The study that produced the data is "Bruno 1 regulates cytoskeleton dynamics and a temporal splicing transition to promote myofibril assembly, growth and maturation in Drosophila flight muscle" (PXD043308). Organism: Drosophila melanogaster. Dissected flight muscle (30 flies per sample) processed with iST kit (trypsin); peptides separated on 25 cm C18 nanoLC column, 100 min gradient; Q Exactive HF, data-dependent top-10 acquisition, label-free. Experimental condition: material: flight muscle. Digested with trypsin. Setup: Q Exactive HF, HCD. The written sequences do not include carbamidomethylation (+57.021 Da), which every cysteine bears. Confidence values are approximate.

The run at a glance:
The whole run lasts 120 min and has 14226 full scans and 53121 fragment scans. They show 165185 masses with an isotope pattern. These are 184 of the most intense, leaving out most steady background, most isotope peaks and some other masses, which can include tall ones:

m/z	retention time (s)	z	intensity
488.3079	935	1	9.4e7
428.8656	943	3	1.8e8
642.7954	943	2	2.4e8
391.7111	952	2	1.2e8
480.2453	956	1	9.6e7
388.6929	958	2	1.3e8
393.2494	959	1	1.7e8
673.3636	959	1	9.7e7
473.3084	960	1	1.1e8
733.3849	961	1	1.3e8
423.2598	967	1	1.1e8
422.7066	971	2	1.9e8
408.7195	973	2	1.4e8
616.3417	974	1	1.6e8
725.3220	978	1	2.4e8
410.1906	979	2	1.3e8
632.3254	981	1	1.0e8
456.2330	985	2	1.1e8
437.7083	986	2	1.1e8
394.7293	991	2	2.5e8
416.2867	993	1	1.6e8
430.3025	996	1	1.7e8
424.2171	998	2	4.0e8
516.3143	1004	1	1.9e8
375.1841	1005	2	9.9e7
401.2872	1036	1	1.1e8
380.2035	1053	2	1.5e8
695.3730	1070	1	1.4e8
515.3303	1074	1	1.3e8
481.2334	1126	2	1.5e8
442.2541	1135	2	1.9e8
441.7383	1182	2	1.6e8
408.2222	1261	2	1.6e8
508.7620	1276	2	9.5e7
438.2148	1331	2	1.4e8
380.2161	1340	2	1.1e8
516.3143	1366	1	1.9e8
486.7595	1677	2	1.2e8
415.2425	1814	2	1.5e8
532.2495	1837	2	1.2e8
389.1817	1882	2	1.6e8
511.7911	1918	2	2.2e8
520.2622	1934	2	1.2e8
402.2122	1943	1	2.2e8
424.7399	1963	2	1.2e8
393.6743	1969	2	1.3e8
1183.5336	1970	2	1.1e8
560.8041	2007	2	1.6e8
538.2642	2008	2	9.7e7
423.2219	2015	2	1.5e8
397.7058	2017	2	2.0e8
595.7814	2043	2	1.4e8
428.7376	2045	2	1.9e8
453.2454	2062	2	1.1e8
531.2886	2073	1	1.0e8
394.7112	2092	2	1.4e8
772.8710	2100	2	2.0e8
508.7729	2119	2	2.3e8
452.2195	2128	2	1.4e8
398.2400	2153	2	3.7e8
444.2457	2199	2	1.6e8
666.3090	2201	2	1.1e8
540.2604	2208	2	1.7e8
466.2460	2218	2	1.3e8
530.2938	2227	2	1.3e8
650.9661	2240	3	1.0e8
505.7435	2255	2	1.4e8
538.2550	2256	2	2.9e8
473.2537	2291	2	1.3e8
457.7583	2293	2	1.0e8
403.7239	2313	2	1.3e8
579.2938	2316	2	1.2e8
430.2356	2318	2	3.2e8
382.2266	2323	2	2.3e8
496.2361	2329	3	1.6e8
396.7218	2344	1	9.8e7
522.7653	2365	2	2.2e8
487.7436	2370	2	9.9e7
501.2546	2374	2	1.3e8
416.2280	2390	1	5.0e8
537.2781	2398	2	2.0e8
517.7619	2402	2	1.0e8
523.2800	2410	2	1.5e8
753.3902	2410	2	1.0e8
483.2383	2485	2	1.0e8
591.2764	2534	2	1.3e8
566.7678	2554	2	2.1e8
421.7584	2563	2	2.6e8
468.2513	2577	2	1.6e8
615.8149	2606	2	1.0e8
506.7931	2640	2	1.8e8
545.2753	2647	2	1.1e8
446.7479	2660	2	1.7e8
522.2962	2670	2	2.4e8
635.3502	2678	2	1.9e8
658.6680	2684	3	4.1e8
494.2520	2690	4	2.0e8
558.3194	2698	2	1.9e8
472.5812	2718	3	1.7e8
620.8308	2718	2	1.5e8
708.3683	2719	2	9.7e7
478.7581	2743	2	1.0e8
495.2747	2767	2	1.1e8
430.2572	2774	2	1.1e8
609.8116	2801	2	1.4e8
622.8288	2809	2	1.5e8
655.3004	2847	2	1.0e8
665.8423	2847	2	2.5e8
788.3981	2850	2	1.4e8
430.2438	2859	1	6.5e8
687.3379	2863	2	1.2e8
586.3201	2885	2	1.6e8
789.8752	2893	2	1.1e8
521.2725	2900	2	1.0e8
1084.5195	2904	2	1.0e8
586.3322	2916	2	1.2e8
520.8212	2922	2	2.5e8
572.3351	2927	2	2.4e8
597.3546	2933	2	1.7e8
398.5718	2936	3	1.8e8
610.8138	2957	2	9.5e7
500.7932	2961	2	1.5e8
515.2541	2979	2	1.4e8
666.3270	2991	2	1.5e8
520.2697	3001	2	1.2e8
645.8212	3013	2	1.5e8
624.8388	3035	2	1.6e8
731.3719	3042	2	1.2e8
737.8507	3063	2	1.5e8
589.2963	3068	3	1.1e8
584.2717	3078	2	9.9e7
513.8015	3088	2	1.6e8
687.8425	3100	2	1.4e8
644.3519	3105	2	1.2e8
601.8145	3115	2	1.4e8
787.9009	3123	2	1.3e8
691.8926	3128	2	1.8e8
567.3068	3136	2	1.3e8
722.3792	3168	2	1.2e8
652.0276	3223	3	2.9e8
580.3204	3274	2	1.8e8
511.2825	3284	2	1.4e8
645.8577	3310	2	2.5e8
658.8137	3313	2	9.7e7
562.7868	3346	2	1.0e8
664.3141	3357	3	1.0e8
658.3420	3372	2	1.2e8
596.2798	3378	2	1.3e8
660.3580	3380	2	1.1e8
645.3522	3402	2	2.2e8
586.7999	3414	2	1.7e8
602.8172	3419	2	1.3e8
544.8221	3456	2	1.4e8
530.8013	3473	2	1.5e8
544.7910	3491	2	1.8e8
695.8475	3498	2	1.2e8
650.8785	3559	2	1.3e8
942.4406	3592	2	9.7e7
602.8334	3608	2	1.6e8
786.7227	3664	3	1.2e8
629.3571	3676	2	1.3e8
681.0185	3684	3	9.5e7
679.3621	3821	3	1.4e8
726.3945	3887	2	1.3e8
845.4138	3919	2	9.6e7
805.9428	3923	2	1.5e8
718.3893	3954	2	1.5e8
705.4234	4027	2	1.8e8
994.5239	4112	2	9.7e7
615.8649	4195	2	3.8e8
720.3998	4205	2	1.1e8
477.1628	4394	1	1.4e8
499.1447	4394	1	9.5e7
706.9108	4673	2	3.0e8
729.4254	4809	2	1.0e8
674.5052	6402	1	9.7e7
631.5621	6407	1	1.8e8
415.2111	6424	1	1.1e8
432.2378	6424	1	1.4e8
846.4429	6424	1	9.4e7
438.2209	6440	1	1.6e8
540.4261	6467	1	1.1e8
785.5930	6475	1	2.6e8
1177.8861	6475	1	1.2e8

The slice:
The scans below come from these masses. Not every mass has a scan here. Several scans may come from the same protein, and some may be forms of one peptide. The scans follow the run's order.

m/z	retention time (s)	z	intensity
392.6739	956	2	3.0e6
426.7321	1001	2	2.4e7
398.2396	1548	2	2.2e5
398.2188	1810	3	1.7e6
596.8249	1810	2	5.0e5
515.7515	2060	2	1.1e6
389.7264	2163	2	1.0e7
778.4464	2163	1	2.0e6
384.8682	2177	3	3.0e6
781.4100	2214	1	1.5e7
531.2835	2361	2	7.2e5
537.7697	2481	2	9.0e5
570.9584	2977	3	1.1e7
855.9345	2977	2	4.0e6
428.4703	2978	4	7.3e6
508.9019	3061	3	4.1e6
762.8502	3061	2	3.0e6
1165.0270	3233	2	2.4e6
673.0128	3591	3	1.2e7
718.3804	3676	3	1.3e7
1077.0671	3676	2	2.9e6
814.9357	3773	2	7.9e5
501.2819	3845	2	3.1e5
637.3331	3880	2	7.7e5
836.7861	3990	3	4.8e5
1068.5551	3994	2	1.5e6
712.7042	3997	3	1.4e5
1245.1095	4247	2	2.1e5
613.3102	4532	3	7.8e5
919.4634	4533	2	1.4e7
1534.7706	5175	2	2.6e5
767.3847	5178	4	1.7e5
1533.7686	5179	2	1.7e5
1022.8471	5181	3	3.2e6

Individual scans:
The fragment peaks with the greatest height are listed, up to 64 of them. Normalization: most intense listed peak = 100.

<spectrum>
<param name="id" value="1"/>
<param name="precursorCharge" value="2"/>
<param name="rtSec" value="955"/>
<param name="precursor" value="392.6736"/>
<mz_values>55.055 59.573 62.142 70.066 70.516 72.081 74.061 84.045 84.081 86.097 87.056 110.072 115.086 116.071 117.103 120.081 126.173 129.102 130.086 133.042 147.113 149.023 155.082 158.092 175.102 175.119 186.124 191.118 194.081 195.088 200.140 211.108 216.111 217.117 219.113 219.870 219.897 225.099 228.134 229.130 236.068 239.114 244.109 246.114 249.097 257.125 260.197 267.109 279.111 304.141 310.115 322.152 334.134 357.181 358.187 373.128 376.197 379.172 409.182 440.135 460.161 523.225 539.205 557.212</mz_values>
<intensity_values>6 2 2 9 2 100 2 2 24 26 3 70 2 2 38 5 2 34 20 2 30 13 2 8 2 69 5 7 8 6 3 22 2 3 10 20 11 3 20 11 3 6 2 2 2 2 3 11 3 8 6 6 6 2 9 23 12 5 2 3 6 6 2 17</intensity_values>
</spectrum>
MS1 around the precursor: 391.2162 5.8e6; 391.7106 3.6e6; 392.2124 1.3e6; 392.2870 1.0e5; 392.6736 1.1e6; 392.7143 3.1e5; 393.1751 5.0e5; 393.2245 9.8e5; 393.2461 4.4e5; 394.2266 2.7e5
Best match: VQPSHGC [fairly confident, 90%]
Fragment matches: 236.068 -> y2 +GC; 373.128 -> y3 +H; 460.161 -> y4 +S; 557.212 -> y5 +P; 279.111 -> y5++; 228.134 -> b2 +VQ; 539.205 -> y5-H2O; 334.134 -> y6-H2O++; 211.108 -> b2-NH3; 200.140 -> a2; 304.141 -> internal PSH-H2O; 322.152 -> internal PSH; 379.172 -> internal PSHG; 70.066 -> immonium P; 72.081 -> immonium V; 84.045 -> immonium Q-NH3; 110.072 -> immonium H; 133.042 -> immonium C(cam)

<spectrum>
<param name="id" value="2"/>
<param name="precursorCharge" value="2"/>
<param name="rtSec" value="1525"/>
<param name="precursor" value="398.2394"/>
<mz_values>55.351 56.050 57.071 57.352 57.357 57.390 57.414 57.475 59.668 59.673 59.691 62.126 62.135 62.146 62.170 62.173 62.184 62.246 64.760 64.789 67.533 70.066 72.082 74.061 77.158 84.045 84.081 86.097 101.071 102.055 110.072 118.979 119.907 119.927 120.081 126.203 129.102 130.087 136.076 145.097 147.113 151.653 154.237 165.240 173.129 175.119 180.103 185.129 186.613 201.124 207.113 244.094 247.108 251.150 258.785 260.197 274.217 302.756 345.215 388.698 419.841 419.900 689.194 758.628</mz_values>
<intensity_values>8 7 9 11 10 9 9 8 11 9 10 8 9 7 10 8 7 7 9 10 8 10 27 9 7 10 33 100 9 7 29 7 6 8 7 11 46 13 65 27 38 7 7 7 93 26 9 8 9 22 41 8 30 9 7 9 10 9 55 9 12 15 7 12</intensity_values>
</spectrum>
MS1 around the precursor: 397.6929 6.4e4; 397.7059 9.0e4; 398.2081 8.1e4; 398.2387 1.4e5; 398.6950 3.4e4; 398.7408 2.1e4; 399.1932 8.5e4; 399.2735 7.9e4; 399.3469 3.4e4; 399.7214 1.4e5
Best match: no peptide assigned

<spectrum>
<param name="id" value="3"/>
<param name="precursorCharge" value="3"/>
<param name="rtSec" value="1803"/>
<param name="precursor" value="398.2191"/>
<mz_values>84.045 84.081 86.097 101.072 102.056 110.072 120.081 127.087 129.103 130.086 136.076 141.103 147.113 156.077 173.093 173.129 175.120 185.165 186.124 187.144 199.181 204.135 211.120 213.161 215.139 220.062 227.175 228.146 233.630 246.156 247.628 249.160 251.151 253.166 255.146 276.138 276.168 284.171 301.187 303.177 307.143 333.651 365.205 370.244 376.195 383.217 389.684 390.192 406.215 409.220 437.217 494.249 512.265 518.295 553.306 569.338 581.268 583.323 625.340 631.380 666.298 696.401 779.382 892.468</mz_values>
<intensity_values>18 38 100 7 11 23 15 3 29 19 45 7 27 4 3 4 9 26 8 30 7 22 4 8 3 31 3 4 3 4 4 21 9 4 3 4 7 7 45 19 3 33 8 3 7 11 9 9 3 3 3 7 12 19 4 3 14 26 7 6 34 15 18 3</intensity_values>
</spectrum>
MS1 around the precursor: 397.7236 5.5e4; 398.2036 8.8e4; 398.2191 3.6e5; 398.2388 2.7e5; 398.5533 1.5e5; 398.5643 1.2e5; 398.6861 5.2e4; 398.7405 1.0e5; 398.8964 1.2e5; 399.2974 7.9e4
Best match: ARHEGDLIPGK [confident, 99%]
Fragment matches: 147.113 -> y1 +K; 204.135 -> y2 +G; 301.187 -> y3 +P; 228.146 -> b2 +AR; 365.205 -> b3 +H; 494.249 -> b4 +E; 247.628 -> b4++; 276.138 -> b5++ +G; 666.298 -> b6 +D; 333.651 -> b6++; 779.382 -> b7 +L; 390.192 -> b7++; 892.468 -> b8 +I; 129.103 -> y1-H2O; 130.086 -> y1-NH3; 186.124 -> y2-H2O; 406.215 -> y8-NH3++; 211.120 -> b2-NH3; 199.181 -> internal LI-CO; 227.175 -> internal LI; 84.045 -> immonium E-H2O; 84.081 -> immonium K-NH3; 86.097 -> immonium L/I; 102.056 -> immonium E; 110.072 -> immonium H

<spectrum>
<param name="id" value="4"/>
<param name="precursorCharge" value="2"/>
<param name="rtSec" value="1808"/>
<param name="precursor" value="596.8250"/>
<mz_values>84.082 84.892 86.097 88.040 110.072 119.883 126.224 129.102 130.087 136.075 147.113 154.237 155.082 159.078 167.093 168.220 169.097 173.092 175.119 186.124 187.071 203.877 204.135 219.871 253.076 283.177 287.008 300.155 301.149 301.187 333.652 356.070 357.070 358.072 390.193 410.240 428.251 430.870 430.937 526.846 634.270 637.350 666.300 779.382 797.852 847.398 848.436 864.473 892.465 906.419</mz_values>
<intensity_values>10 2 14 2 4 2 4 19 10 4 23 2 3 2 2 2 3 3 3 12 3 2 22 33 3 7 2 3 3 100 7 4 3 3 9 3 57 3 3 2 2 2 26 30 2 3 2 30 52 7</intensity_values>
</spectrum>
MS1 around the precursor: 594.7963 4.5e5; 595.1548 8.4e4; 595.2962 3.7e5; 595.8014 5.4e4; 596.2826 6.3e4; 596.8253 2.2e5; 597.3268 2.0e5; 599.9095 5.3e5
Same neutral mass as scan 3, at another charge and at about the same time. Shared peaks include that scan's b6, b6++, b7, b7++, b8, y1, y2 and y3.
Best match: ARHEGDLIPGK [confident, 98%]
Fragment matches: 147.113 -> y1 +K; 204.135 -> y2 +G; 301.187 -> y3 +P; 666.300 -> b6; 333.652 -> b6++; 779.382 -> b7 +L; 390.193 -> b7++; 892.465 -> b8 +I; 129.102 -> y1-H2O; 130.087 -> y1-NH3; 186.124 -> y2-H2O; 283.177 -> y3-H2O; 864.473 -> a8; 155.082 -> internal PG; 159.078 -> internal EG-CO; 187.071 -> internal EG; 84.082 -> immonium K-NH3; 86.097 -> immonium L/I; 88.040 -> immonium D; 110.072 -> immonium H

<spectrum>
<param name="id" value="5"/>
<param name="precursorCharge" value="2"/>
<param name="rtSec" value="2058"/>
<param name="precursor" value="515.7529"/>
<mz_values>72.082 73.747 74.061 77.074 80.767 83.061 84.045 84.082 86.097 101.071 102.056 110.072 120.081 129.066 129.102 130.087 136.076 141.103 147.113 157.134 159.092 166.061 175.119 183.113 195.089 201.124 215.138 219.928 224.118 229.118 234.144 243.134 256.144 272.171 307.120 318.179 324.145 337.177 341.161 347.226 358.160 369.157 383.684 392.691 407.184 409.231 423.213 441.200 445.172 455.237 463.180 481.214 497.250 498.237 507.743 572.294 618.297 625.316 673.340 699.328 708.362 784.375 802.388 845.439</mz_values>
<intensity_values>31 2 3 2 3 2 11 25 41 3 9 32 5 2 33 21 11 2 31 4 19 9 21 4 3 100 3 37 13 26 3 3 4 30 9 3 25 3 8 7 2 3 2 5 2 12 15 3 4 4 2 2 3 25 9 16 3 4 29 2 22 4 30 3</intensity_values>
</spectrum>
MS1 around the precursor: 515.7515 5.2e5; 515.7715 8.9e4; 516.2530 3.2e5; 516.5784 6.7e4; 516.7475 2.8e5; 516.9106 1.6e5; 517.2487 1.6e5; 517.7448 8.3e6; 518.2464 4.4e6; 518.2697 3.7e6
Best match: DLETYHPR [confident, 99%]
Fragment matches: 175.119 -> y1 +R; 272.171 -> y2 +P; 409.231 -> y3 +H; 572.294 -> y4 +Y; 673.340 -> y5 +T; 337.177 -> y5++; 802.388 -> y6 +E; 229.118 -> b2 +DL; 358.160 -> b3 +E; 784.375 -> y6-H2O; 392.691 -> y6-H2O++; 441.200 -> b4-H2O; 201.124 -> a2; 215.138 -> internal LE-CO; 243.134 -> internal LE; 74.061 -> immonium T; 84.045 -> immonium E-H2O; 86.097 -> immonium L/I; 102.056 -> immonium E; 110.072 -> immonium H; 136.076 -> immonium Y

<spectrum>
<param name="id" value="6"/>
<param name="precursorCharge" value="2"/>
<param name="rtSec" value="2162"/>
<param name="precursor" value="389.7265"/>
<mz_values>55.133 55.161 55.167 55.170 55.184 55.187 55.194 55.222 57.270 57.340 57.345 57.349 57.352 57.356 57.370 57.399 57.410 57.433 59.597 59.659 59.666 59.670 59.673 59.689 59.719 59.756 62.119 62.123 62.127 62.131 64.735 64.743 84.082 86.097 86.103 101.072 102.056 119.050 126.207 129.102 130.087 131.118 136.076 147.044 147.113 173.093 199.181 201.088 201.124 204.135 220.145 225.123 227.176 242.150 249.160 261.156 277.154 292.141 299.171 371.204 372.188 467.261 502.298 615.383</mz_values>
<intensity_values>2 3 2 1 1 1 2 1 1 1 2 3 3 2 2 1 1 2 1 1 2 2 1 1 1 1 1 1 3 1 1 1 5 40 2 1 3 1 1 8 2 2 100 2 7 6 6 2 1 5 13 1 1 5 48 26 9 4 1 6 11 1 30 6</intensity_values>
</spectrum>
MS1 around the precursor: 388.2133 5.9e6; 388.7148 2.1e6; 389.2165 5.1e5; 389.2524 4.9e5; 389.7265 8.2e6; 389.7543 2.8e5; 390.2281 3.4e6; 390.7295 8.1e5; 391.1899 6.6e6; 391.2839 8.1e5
Best match: YLLQGGK [confident, 98%]
Fragment matches: 147.113 -> y1 +K; 204.135 -> y2 +G; 261.156 -> y3 +G; 502.298 -> y5 +LQ; 615.383 -> y6 +L; 277.154 -> b2 +YL; 129.102 -> y1-H2O; 130.087 -> y1-NH3; 371.204 -> y4-H2O; 372.188 -> y4-NH3; 249.160 -> a2; 199.181 -> internal LL-CO; 227.176 -> internal LL; 242.150 -> internal LQ; 299.171 -> internal LQG; 84.082 -> immonium K-NH3; 86.097 -> immonium L/I; 101.072 -> immonium Q; 136.076 -> immonium Y

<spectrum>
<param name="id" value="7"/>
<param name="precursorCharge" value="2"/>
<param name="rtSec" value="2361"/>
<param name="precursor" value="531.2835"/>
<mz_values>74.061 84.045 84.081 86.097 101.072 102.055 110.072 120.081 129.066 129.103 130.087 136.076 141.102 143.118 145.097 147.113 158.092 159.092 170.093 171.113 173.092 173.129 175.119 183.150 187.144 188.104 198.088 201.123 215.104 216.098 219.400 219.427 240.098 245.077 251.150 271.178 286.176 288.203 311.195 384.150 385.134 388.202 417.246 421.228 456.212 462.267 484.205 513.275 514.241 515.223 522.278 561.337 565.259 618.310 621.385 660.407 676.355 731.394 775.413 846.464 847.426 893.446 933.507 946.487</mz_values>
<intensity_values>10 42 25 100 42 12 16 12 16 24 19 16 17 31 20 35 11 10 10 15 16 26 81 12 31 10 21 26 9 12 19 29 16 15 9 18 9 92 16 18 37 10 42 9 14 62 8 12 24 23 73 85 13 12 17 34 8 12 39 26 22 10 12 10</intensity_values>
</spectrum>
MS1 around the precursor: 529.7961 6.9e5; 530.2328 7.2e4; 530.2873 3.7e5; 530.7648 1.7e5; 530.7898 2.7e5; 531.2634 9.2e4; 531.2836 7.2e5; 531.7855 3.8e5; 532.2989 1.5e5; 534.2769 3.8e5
Best match: QSADVVSISR [confident, 99%]
Fragment matches: 175.119 -> y1 +R; 462.267 -> y4 +SIS; 561.337 -> y5 +V; 660.407 -> y6 +V; 846.464 -> y8 +AD; 933.507 -> y9 +S; 216.098 -> b2 +QS; 158.092 -> y1-NH3; 198.088 -> b2-H2O; 384.150 -> b4-H2O; 385.134 -> b4-NH3; 484.205 -> b5-NH3; 101.072 -> a1; 188.104 -> a2; 522.278 -> prec-H2O++; 173.129 -> internal SI-CO; 201.123 -> internal SI; 215.104 -> internal DV; 286.176 -> internal VVS; 84.045 -> immonium Q-NH3; 86.097 -> immonium L/I

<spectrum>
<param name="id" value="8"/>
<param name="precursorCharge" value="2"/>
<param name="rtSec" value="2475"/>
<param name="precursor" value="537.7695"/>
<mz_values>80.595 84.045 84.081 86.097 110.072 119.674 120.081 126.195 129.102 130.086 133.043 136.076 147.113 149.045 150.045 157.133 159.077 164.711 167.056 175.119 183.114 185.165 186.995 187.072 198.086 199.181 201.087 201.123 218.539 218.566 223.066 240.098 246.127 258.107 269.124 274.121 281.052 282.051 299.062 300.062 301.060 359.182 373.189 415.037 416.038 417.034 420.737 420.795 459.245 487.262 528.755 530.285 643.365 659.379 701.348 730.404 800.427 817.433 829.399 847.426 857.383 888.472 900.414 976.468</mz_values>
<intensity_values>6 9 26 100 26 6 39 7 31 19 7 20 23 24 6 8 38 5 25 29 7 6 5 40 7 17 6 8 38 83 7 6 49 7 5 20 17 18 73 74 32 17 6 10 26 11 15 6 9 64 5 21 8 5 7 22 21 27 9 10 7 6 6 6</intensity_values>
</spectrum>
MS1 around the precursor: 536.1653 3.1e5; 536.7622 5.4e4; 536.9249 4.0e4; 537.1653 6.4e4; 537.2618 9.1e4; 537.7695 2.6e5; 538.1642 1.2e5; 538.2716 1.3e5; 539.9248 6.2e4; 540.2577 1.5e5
Best match: DAASSLAFHR [confident, 99%]
Fragment matches: 175.119 -> y1 +R; 459.245 -> y3 +FH; 530.285 -> y4 +A; 643.365 -> y5 +L; 730.404 -> y6 +S; 817.433 -> y7 +S; 888.472 -> y8 +A; 187.072 -> b2 +DA; 258.107 -> b3 +A; 900.414 -> b9; 240.098 -> b3-H2O; 159.077 -> a2; 528.755 -> prec-H2O++; 86.097 -> immonium L/I; 110.072 -> immonium H; 120.081 -> immonium F

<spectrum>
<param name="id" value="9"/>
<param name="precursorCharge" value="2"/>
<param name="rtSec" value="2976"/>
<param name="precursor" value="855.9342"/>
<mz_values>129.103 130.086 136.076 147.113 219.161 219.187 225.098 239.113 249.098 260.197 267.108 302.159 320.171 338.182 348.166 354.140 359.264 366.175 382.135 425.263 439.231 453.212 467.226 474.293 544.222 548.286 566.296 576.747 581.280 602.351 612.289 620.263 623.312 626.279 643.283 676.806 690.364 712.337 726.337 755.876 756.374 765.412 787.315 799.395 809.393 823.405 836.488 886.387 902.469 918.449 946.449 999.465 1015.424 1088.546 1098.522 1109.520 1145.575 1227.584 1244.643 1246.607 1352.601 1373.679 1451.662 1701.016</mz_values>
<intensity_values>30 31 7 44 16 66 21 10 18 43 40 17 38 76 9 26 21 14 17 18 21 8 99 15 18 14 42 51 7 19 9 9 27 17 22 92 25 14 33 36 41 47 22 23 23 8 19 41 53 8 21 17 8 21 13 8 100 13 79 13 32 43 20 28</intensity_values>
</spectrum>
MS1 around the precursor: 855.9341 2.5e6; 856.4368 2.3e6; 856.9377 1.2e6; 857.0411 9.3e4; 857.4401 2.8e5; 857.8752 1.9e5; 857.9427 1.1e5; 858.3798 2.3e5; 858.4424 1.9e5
Best match: LSHEVGWHYQDVIK [confident, 99%]
Fragment matches: 147.113 -> y1 +K; 260.197 -> y2 +I; 359.264 -> y3 +V; 474.293 -> y4 +D; 602.351 -> y5 +Q; 765.412 -> y6 +Y; 902.469 -> y7 +H; 1088.546 -> y8 +W; 1145.575 -> y9 +G; 1244.643 -> y10 +V; 1373.679 -> y11 +E; 755.876 -> y12++ +H; 799.395 -> y13++ +S; 338.182 -> b3 +LSH; 467.226 -> b4 +E; 566.296 -> b5 +V; 623.312 -> b6 +G; 809.393 -> b7 +W; 946.449 -> b8 +H; 1109.520 -> b9 +Y; 1352.601 -> b11 +QD; 676.806 -> b11++; 1451.662 -> b12 +V; 726.337 -> b12++; 129.103 -> y1-H2O; 130.086 -> y1-NH3; 320.171 -> b3-H2O; 548.286 -> b5-H2O; 439.231 -> a4; 225.098 -> internal SH; 239.113 -> internal HE-CO; 249.098 -> internal HE-H2O; 267.108 -> internal HE; 348.166 -> internal HEV-H2O; 354.140 -> internal SHE; 366.175 -> internal HEV; 453.212 -> internal SHEV; 136.076 -> immonium Y; 756.374 -> y12++ isotope

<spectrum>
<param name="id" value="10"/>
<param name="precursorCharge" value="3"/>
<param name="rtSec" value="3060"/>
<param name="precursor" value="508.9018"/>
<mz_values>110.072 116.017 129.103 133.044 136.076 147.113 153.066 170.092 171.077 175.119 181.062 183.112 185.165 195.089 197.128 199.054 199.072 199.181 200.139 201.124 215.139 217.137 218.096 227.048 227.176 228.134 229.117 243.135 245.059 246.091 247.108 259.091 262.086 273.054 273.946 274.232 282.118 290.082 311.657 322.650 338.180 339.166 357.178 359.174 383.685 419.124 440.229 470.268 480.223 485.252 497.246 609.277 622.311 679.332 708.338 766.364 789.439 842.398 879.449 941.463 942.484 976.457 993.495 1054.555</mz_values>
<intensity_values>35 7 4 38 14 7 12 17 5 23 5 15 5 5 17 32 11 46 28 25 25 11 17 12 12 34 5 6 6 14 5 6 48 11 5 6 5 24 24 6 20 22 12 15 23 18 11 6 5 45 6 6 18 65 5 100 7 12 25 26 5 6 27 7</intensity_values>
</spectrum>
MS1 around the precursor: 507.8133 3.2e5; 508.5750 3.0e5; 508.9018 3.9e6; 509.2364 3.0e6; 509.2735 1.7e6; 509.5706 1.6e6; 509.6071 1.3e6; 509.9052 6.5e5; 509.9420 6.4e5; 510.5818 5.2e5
Best match: CEELNLSGHFYR [confident, 99%]
Fragment matches: 175.119 -> y1 +R; 338.180 -> y2 +Y; 485.252 -> y3 +F; 622.311 -> y4 +H; 311.657 -> y4++; 679.332 -> y5 +G; 766.364 -> y6 +S; 383.685 -> y6++; 879.449 -> y7 +L; 440.229 -> y7++; 993.495 -> y8 +N; 497.246 -> y8++; 290.082 -> b2 +CE; 419.124 -> b3 +E; 976.457 -> y8-NH3; 133.044 -> a1; 262.086 -> a2; 183.112 -> internal LS-H2O; 195.089 -> internal GH; 200.139 -> internal LN-CO; 201.124 -> internal LS; 215.139 -> internal EL-CO; 228.134 -> internal LN; 243.135 -> internal EL; 259.091 -> internal EE; 282.118 -> internal SGH; 339.166 -> internal ELN-H2O; 357.178 -> internal ELN; 110.072 -> immonium H; 136.076 -> immonium Y

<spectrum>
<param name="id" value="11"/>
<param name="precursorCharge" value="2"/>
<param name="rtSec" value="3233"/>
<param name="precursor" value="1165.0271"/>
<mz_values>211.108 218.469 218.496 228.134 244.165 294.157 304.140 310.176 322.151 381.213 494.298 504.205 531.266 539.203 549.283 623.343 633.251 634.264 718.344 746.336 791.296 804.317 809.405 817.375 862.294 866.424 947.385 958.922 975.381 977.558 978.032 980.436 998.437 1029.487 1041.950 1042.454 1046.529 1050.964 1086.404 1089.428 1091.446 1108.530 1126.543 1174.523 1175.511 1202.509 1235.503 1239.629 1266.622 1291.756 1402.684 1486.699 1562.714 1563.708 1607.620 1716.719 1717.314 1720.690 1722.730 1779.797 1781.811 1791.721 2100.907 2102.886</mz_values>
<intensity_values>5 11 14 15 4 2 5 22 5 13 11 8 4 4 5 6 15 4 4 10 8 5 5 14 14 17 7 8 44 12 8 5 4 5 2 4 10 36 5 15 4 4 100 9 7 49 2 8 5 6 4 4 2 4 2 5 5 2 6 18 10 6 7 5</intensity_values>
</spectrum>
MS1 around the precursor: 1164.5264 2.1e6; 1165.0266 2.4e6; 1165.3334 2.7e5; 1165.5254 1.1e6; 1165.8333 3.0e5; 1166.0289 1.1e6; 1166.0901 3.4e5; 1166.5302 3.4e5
Best match: VQPSHGCCYIPYGGEELAYK selected as M+1 [confident, 99%]
Fragment matches: 310.176 -> y2 +YK; 381.213 -> y3 +A; 494.298 -> y4 +L; 623.343 -> y5 +E; 809.405 -> y7 +GE; 866.424 -> y8 +G; 1029.487 -> y9 +Y; 1126.543 -> y10 +P; 1239.629 -> y11 +I; 1402.684 -> y12 +Y; 1562.714 -> y13 +C; 1722.730 -> y14 +C; 1779.797 -> y15 +G; 958.922 -> y16++ +H; 2100.907 -> y18 +PS; 1050.964 -> y18++; 228.134 -> b2 +VQ; 549.283 -> b5 +PSH; 1089.428 -> b9; 1202.509 -> b10 +I; 1108.530 -> y10-H2O; 1041.950 -> y18-H2O++; 1042.454 -> y18-NH3++; 211.108 -> b2-NH3; 531.266 -> b5-H2O; 304.140 -> internal PSH-H2O; 322.151 -> internal PSH; 539.203 -> internal PSHGC; 633.251 -> internal PYGGEE; 1563.708 -> y13 isotope

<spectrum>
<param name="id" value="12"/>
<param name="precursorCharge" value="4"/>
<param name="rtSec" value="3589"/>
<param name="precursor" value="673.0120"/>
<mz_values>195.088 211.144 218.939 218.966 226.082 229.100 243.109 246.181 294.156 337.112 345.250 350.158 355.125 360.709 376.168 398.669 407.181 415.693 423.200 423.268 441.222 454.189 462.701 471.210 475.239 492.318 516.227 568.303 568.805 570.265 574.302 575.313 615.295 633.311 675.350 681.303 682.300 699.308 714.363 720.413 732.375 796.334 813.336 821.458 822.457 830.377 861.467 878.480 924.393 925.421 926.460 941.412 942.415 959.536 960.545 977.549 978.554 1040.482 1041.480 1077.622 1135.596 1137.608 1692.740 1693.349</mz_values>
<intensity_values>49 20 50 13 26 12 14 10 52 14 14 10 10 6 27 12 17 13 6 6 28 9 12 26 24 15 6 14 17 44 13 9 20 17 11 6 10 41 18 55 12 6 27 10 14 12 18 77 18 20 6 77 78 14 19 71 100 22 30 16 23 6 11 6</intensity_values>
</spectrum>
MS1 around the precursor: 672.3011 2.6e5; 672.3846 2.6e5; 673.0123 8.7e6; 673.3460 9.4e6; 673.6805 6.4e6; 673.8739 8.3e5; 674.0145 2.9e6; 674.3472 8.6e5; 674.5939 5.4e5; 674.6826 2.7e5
Best match: unidentified
Several fragments fit a peptide of similar m/z: GHVFEENQVVGTPMFVVK/3 at m/z 673.01, with 195.088 -> b2; 246.181 -> y2; 294.156 -> b3; 345.250 -> y3; 441.222 -> b4; 492.318 -> y4; 570.265 -> b5; 699.308 -> b6; 720.413 -> y6; 821.458 -> y7; 878.480 -> y8; 941.412 -> b8; 977.549 -> y9; 1040.482 -> b9

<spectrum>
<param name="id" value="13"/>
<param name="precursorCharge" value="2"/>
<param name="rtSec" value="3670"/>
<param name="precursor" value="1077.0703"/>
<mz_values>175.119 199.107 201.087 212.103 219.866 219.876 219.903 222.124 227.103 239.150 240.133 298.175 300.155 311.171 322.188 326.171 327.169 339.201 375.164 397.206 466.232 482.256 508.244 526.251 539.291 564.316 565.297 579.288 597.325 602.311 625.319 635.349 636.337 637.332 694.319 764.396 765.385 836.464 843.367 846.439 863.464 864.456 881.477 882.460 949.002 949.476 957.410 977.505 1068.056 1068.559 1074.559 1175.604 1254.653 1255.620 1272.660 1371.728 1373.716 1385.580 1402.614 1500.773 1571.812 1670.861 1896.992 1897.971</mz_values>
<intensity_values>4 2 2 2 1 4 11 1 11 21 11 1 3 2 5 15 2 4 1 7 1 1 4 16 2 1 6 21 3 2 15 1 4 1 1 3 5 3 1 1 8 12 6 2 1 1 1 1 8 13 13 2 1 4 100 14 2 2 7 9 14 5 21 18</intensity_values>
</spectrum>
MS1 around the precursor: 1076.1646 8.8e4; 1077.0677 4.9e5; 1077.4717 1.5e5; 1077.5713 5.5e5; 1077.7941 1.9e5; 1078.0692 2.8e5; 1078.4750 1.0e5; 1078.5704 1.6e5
Best match: QKPEVAEVPTPGILDAGEFR [confident, 99%]
Fragment matches: 175.119 -> y1 +R; 322.188 -> y2 +F; 508.244 -> y4 +GE; 579.288 -> y5 +A; 694.319 -> y6 +D; 977.505 -> y9 +GIL; 1074.559 -> y10 +P; 1175.604 -> y11 +T; 1272.660 -> y12 +P; 1371.728 -> y13 +V; 1500.773 -> y14 +E; 1571.812 -> y15 +A; 1670.861 -> y16 +V; 1896.992 -> y18 +PE; 949.002 -> y18++; 881.477 -> b8; 1254.653 -> y12-H2O; 1255.620 -> y12-NH3; 239.150 -> b2-H2O; 240.133 -> b2-NH3; 466.232 -> b4-NH3; 564.316 -> b5-H2O; 565.297 -> b5-NH3; 635.349 -> b6-H2O; 636.337 -> b6-NH3; 764.396 -> b7-H2O; 765.385 -> b7-NH3; 863.464 -> b8-H2O; 864.456 -> b8-NH3; 1068.056 -> prec-H2O++; 1068.559 -> prec-NH3++; 199.107 -> internal PT; 201.087 -> internal AE; 227.103 -> internal PE; 298.175 -> internal VPT; 300.155 -> internal EVA; 326.171 -> internal PEV; 397.206 -> internal PEVA; 526.251 -> internal PEVAE; 625.319 -> internal PEVAEV

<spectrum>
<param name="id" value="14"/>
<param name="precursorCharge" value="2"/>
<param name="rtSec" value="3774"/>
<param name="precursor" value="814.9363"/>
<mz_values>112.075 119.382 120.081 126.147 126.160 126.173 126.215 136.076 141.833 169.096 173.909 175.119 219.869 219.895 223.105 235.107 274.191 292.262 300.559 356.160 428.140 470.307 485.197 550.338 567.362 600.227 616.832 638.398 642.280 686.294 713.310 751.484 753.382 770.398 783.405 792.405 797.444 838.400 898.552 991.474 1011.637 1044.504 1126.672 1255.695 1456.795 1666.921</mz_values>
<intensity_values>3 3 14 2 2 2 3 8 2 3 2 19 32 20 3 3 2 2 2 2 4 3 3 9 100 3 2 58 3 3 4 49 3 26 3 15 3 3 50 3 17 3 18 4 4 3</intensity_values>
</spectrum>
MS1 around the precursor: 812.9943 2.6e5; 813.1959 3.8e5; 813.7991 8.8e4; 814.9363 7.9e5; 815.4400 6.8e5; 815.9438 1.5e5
Best match: ATGGSEDLFLAPPVVR [confident, 99%]
Fragment matches: 175.119 -> y1 +R; 274.191 -> y2 +V; 470.307 -> y4 +PV; 567.362 -> y5 +P; 638.398 -> y6 +A; 751.484 -> y7 +L; 898.552 -> y8 +F; 1011.637 -> y9 +L; 1126.672 -> y10 +D; 1255.695 -> y11 +E; 991.474 -> b10; 550.338 -> y5-NH3; 356.160 -> b5-H2O; 485.197 -> b6-H2O; 600.227 -> b7-H2O; 713.310 -> b8-H2O; 1044.504 -> b11-H2O; 169.096 -> internal AP; 120.081 -> immonium F

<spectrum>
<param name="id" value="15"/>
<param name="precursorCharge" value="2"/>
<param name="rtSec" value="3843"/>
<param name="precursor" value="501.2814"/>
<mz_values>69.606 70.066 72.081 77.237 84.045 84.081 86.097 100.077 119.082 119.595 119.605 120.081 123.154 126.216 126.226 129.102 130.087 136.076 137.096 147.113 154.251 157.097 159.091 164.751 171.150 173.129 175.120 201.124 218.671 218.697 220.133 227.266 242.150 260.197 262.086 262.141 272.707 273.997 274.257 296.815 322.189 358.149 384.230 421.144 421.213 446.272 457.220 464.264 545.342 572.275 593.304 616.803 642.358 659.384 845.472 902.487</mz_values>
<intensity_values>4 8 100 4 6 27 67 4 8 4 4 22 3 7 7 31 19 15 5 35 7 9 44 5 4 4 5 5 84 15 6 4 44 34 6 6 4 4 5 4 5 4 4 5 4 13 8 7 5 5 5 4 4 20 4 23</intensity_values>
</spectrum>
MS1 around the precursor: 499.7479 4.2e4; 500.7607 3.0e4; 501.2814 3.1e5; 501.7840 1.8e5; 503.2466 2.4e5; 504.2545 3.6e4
Best match: VGWNVWLK [confident, 99%]
Fragment matches: 147.113 -> y1 +K; 260.197 -> y2 +L; 446.272 -> y3 +W; 545.342 -> y4 +V; 659.384 -> y5 +N; 845.472 -> y6 +W; 902.487 -> y7 +G; 157.097 -> b2 +VG; 457.220 -> b4 +WN; 130.087 -> y1-NH3; 642.358 -> y5-NH3; 129.102 -> a2; 358.149 -> internal GWN; 72.081 -> immonium V; 84.081 -> immonium K-NH3; 86.097 -> immonium L/I; 159.091 -> immonium W

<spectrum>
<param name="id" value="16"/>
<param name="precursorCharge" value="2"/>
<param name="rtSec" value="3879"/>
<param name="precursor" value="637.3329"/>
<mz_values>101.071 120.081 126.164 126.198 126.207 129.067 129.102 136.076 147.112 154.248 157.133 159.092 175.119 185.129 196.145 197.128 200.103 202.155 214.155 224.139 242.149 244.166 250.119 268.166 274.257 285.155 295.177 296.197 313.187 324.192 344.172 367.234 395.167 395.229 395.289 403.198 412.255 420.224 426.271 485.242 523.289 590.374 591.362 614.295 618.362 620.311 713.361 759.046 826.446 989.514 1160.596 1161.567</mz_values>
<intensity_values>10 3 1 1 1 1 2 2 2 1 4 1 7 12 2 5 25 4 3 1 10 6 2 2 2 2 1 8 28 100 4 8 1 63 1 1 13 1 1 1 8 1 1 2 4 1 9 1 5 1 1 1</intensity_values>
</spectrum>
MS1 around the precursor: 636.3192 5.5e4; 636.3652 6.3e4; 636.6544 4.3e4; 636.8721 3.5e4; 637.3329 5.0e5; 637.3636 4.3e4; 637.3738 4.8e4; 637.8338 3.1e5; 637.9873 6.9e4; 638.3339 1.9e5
Best match: IGNYIVEYFR [fairly confident, 90%]
Fragment matches: 175.119 -> y1 +R; 614.295 -> y4 +EYF; 713.361 -> y5 +V; 826.446 -> y6 +I; 989.514 -> y7 +Y; 285.155 -> b3 +IGN; 120.081 -> immonium F; 136.076 -> immonium Y

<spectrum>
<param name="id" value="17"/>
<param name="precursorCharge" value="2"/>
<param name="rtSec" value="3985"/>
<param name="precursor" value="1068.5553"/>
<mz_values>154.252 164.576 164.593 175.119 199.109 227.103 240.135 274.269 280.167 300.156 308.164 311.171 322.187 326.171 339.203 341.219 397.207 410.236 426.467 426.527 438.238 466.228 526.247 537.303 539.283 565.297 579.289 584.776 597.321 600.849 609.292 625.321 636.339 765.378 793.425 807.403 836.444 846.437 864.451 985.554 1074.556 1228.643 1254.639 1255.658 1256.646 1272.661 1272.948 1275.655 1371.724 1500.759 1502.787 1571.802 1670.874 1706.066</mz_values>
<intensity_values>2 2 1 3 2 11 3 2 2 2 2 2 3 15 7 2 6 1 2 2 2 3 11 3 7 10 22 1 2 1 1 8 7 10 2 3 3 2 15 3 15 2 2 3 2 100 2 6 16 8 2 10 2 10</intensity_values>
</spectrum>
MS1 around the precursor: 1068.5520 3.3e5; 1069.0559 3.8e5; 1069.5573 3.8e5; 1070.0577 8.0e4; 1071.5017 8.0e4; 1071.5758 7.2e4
Relative to scan 13, this peptide measures about 17.03 Da lighter. Shared peaks include that scan's y2, y5, y10, y12, y13, y14, y15 and y16. Shifted by that mass: scan 13's b8 to 864.451.
Best match: (pyro)-QKPEVAEVPTPGILDAGEFR [confident, 99%]
Fragment matches: 175.119 -> y1 +R; 322.187 -> y2 +F; 579.289 -> y5 +AGE; 807.403 -> y7 +LD; 1074.556 -> y10 +PGI; 1272.661 -> y12 +PT; 1371.724 -> y13 +V; 1500.759 -> y14 +E; 1571.802 -> y15 +A; 1670.874 -> y16 +V; 240.135 -> b2 +(pyro)-QK; 466.228 -> b4 +PE; 565.297 -> b5 +V; 636.339 -> b6 +A; 765.378 -> b7 +E; 864.451 -> b8 +V; 1254.639 -> y12-H2O; 846.437 -> b8-H2O; 438.238 -> a4; 537.303 -> a5; 199.109 -> internal PT; 227.103 -> internal PE; 300.156 -> internal EVA; 326.171 -> internal PEV; 397.207 -> internal PEVA; 526.247 -> internal PEVAE; 625.321 -> internal PEVAEV

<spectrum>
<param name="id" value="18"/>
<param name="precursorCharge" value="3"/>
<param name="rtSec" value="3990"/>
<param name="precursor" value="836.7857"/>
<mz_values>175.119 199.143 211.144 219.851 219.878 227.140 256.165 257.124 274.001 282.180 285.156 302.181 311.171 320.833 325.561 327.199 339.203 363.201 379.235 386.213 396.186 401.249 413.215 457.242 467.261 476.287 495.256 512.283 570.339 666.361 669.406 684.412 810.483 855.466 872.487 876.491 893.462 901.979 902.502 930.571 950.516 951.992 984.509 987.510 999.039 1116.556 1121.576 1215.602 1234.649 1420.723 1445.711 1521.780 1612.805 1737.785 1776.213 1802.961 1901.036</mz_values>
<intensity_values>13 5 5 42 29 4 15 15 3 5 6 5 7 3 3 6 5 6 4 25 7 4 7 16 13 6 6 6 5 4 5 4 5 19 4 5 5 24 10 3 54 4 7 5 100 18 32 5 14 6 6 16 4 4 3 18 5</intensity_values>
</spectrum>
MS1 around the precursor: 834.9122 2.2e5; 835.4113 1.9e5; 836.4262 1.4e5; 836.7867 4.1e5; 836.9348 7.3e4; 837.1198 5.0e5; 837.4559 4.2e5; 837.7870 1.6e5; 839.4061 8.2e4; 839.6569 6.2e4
Best match: VGVAGQPPPAITWLHEGEVIAPGGR [confident, 99%]
Fragment matches: 175.119 -> y1 +R; 386.213 -> y4 +PGG; 570.339 -> y6 +IA; 669.406 -> y7 +V; 855.466 -> y9 +GE; 984.509 -> y10 +E; 1121.576 -> y11 +H; 1234.649 -> y12 +L; 1420.723 -> y13 +W; 1521.780 -> y14 +T; 1802.961 -> y17 +PAI; 901.979 -> y17++; 950.516 -> y18++ +P; 999.039 -> y19++ +P; 256.165 -> b3 +VGV; 327.199 -> b4 +A; 512.283 -> b6 +GQ; 893.462 -> y17-NH3++; 495.256 -> b6-NH3; 257.124 -> internal AGQ; 282.180 -> internal PAI; 285.156 -> internal GVAG; 339.203 -> internal IAPG; 363.201 -> internal PPPA; 379.235 -> internal PPAI; 476.287 -> internal PPPAI; 666.361 -> internal PPAITW

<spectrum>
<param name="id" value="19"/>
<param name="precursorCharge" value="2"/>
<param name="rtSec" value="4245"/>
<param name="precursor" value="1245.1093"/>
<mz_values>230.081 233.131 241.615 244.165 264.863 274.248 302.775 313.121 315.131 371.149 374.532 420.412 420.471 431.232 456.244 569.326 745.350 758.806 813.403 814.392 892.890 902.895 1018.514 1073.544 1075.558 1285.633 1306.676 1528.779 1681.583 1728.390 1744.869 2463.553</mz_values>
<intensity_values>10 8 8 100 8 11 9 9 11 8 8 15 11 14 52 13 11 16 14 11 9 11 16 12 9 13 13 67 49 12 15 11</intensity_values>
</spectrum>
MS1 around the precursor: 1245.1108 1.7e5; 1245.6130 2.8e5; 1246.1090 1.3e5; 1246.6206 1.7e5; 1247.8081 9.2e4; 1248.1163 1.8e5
Best match: AENPYGLSEPSGESELLFIPDPK [fairly confident, 90%]
Fragment matches: 244.165 -> y2 +PK; 456.244 -> y4 +PD; 569.326 -> y5 +I; 1528.779 -> y14; 1744.869 -> y16 +SE; 315.131 -> b3 +AEN; 745.350 -> b7

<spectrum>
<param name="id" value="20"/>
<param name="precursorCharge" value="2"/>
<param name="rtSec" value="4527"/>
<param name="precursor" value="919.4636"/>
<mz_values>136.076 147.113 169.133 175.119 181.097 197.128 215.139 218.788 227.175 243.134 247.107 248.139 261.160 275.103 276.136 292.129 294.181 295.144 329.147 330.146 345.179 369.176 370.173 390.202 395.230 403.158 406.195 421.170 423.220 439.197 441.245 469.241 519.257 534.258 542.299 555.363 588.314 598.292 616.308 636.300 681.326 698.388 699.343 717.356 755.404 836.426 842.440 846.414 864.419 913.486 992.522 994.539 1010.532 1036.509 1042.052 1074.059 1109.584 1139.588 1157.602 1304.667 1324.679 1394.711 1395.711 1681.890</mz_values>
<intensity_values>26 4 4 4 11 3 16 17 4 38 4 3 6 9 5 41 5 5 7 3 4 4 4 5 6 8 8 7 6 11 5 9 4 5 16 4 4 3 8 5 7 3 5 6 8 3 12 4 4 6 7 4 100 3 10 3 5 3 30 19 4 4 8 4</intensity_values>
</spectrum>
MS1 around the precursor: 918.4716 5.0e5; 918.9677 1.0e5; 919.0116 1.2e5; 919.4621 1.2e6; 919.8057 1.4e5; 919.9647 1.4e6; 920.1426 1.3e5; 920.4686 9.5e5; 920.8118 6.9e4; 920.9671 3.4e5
Best match: LEYQFFPASGGVFTFK [confident, 99%]
Fragment matches: 147.113 -> y1 +K; 294.181 -> y2 +F; 395.230 -> y3 +T; 542.299 -> y4 +F; 698.388 -> y6 +GV; 755.404 -> y7 +G; 842.440 -> y8 +S; 913.486 -> y9 +A; 1010.532 -> y10 +P; 1157.602 -> y11 +F; 1304.667 -> y12 +F; 243.134 -> b2 +LE; 406.195 -> b3 +Y; 534.258 -> b4 +Q; 681.326 -> b5 +F; 992.522 -> y10-H2O; 1139.588 -> y11-H2O; 215.139 -> a2; 248.139 -> internal QF-CO; 276.136 -> internal QF; 292.129 -> internal YQ; 295.144 -> internal FF; 370.173 -> internal PASGG; 421.170 -> internal EYQ; 439.197 -> internal YQF; 469.241 -> internal PASGGV; 136.076 -> immonium Y

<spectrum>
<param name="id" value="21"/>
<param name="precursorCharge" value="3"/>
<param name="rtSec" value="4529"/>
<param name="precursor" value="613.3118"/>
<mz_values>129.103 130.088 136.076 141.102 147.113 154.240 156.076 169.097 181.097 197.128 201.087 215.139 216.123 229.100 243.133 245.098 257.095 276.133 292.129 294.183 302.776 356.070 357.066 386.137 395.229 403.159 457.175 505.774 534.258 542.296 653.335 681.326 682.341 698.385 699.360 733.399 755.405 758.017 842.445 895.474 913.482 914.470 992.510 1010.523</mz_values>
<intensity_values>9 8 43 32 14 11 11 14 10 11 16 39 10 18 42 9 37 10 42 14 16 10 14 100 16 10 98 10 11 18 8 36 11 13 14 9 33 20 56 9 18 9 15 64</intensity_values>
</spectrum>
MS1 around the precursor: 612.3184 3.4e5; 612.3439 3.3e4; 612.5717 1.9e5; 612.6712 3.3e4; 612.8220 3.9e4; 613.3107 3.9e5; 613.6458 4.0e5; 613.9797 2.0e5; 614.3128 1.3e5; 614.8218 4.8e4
Same neutral mass as scan 20, in a different charge state and at about the same time. The peaks in common include that scan's y2, y3, y4, y6, y7, y8, y9 and y10.
Best match: LEYQFFPASGGVFTFK [confident, 99%]
Fragment matches: 147.113 -> y1 +K; 294.183 -> y2 +F; 395.229 -> y3 +T; 542.296 -> y4 +F; 698.385 -> y6 +GV; 755.405 -> y7 +G; 842.445 -> y8 +S; 913.482 -> y9 +A; 1010.523 -> y10 +P; 505.774 -> y10++; 243.133 -> b2 +LE; 534.258 -> b4 +YQ; 681.326 -> b5 +F; 129.103 -> y1-H2O; 130.088 -> y1-NH3; 895.474 -> y9-H2O; 992.510 -> y10-H2O; 215.139 -> a2; 141.102 -> internal PA-CO; 169.097 -> internal PA; 276.133 -> internal QF; 292.129 -> internal YQ; 136.076 -> immonium Y

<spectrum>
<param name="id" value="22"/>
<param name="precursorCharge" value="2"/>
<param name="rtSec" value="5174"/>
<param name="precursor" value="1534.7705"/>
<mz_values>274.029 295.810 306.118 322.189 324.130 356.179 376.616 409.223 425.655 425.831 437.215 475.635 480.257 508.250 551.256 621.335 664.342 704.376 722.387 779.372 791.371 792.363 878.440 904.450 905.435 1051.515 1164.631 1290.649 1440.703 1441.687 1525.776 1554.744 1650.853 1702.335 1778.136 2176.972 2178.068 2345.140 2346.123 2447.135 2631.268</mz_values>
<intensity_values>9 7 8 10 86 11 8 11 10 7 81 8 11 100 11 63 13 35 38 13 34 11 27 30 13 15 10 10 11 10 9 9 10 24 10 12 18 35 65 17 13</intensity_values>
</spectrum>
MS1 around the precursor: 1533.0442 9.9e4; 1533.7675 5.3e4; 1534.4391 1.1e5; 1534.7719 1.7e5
Best match: DAHLALTPAPEEN(deam)GPIFEIFLGGWENTK selected as M+1 [tentative, 50%]; alternatively DAHLALTPAPEENGPIFEIFLGGWENTK selected as M+2 [tentative, 40%]
The 1 Da shift has two readings: isotope or deamidation.
Fragment matches under the best match: 791.371 -> y7; 904.450 -> y8 +L; 1051.515 -> y9 +F; 1440.703 -> y12 +FEI; 1650.853 -> y14 +PI; 2178.068 -> y19; 2346.123 -> y21 +PA; 2447.135 -> y22 +T; 2631.268 -> y24 +AL; 324.130 -> b3 +DAH; 437.215 -> b4 +L; 508.250 -> b5 +A; 621.335 -> b6 +L; 722.387 -> b7 +T; 306.118 -> b3-H2O; 704.376 -> b7-H2O; 480.257 -> a5; 322.189 -> internal AHL

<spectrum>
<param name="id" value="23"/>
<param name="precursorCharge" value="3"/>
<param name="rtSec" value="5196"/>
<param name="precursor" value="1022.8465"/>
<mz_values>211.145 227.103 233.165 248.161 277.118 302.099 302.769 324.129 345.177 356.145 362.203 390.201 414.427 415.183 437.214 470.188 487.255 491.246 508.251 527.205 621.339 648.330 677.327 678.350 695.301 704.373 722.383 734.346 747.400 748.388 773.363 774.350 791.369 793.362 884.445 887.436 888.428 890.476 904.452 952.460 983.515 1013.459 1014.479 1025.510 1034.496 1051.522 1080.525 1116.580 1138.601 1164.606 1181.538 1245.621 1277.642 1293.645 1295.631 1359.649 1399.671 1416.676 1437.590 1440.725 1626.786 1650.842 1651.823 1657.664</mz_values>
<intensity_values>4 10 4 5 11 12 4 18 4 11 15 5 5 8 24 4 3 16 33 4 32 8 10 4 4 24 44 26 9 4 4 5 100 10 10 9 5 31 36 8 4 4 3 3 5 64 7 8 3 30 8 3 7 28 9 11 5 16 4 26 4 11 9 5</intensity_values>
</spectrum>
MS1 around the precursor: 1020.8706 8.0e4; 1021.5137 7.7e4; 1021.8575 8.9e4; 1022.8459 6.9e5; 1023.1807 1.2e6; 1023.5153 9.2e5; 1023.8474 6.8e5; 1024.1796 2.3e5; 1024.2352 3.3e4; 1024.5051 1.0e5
Best match: DAHLALTPAPEENGPIFEIFLGGWENTK [confident, 99%]
Fragment matches: 248.161 -> y2 +TK; 362.203 -> y3 +N; 491.246 -> y4 +E; 677.327 -> y5 +W; 734.346 -> y6 +G; 791.369 -> y7 +G; 904.452 -> y8 +L; 1051.522 -> y9 +F; 1164.606 -> y10 +I; 1293.645 -> y11 +E; 1440.725 -> y12 +F; 1650.842 -> y14 +PI; 324.129 -> b3 +DAH; 437.214 -> b4 +L; 508.251 -> b5 +A; 621.339 -> b6 +L; 722.383 -> b7 +T; 890.476 -> b9 +PA; 1116.580 -> b11 +PE; 1245.621 -> b12 +E; 1359.649 -> b13 +N; 1416.676 -> b14 +G; 887.436 -> b17++ +PIF; 345.177 -> y3-NH3; 773.363 -> y7-H2O; 774.350 -> y7-NH3; 1034.496 -> y9-NH3; 1080.525 -> y19-NH3++; 704.373 -> b7-H2O; 211.145 -> internal PI; 227.103 -> internal PE; 277.118 -> internal FE; 356.145 -> internal PEE; 390.201 -> internal IFE; 470.188 -> internal PEEN; 487.255 -> internal PIFE

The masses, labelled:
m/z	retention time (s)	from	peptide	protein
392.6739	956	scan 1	VQPSHGC	LD46156p (Q8MR08)
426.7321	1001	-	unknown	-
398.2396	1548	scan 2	unknown	-
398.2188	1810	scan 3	ARHEGDLIPGK	LD46156p (Q8MR08)
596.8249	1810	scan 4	ARHEGDLIPGK	LD46156p (Q8MR08)
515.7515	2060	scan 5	DLETYHPR	MnM
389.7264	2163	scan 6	YLLQGGK	RpL13A
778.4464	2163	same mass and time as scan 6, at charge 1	YLLQGGK	RpL13A
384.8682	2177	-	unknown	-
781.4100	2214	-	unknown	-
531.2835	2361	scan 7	QSADVVSISR	MnM
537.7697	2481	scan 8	DAASSLAFHR	MnM
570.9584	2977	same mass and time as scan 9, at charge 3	LSHEVGWHYQDVIK	RpL13A
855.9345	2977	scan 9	LSHEVGWHYQDVIK	RpL13A
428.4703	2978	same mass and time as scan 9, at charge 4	LSHEVGWHYQDVIK	RpL13A
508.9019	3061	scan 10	CEELNLSGHFYR	RpL13A
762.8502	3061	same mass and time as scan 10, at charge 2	CEELNLSGHFYR	RpL13A
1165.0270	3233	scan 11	VQPSHGCCYIPYGGEELAYK selected as M+1	LD46156p (Q8MR08)
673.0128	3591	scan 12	unknown	-
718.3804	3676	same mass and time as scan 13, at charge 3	QKPEVAEVPTPGILDAGEFR	LD46156p (Q8MR08)
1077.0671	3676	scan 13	QKPEVAEVPTPGILDAGEFR	LD46156p (Q8MR08)
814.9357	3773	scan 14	ATGGSEDLFLAPPVVR	MnM
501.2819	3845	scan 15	VGWNVWLK	MnM
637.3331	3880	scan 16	IGNYIVEYFR	MnM
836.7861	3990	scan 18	VGVAGQPPPAITWLHEGEVIAPGGR	MnM
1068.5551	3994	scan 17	(pyro)-QKPEVAEVPTPGILDAGEFR	LD46156p (Q8MR08)
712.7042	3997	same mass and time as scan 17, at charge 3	(pyro)-QKPEVAEVPTPGILDAGEFR	LD46156p (Q8MR08)
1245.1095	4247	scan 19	AENPYGLSEPSGESELLFIPDPK	MnM
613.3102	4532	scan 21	LEYQFFPASGGVFTFK	LD46156p (Q8MR08)
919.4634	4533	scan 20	LEYQFFPASGGVFTFK	LD46156p (Q8MR08)
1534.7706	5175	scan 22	DAHLALTPAPEEN(deam)GPIFEIFLGGWENTK selected as M+1 (uncertain)	LD46156p (Q8MR08)
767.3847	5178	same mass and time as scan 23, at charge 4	DAHLALTPAPEENGPIFEIFLGGWENTK	LD46156p (Q8MR08)
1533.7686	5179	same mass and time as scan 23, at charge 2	DAHLALTPAPEENGPIFEIFLGGWENTK	LD46156p (Q8MR08)
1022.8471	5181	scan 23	DAHLALTPAPEENGPIFEIFLGGWENTK	LD46156p (Q8MR08)

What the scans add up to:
- Scans 1, 3, 4, 11, 13, 17, 20, 21, 22 and 23: 6 peptides of LD46156p (CG10527, Q8MR08). These scans cover residues 23-38, 44-71, 79-98, 199-209 and 281-300 of its 308 residues.
- Scans 5, 7, 8, 14, 15, 16, 18 and 19: 8 peptides of Myomesin and myosin binding protein (MnM, Q9VZT8). These scans cover residues 255-279, 358-375, 401-423, 865-874, 993-1000, 1211-1226 and 1243-1252 of its 1443 residues.
- Scans 6, 9 and 10: 3 peptides of Large ribosomal subunit protein uL13 (RpL13A, Q9VNE9). These scans cover residues 28-34, 40-51 and 143-156 of its 205 residues.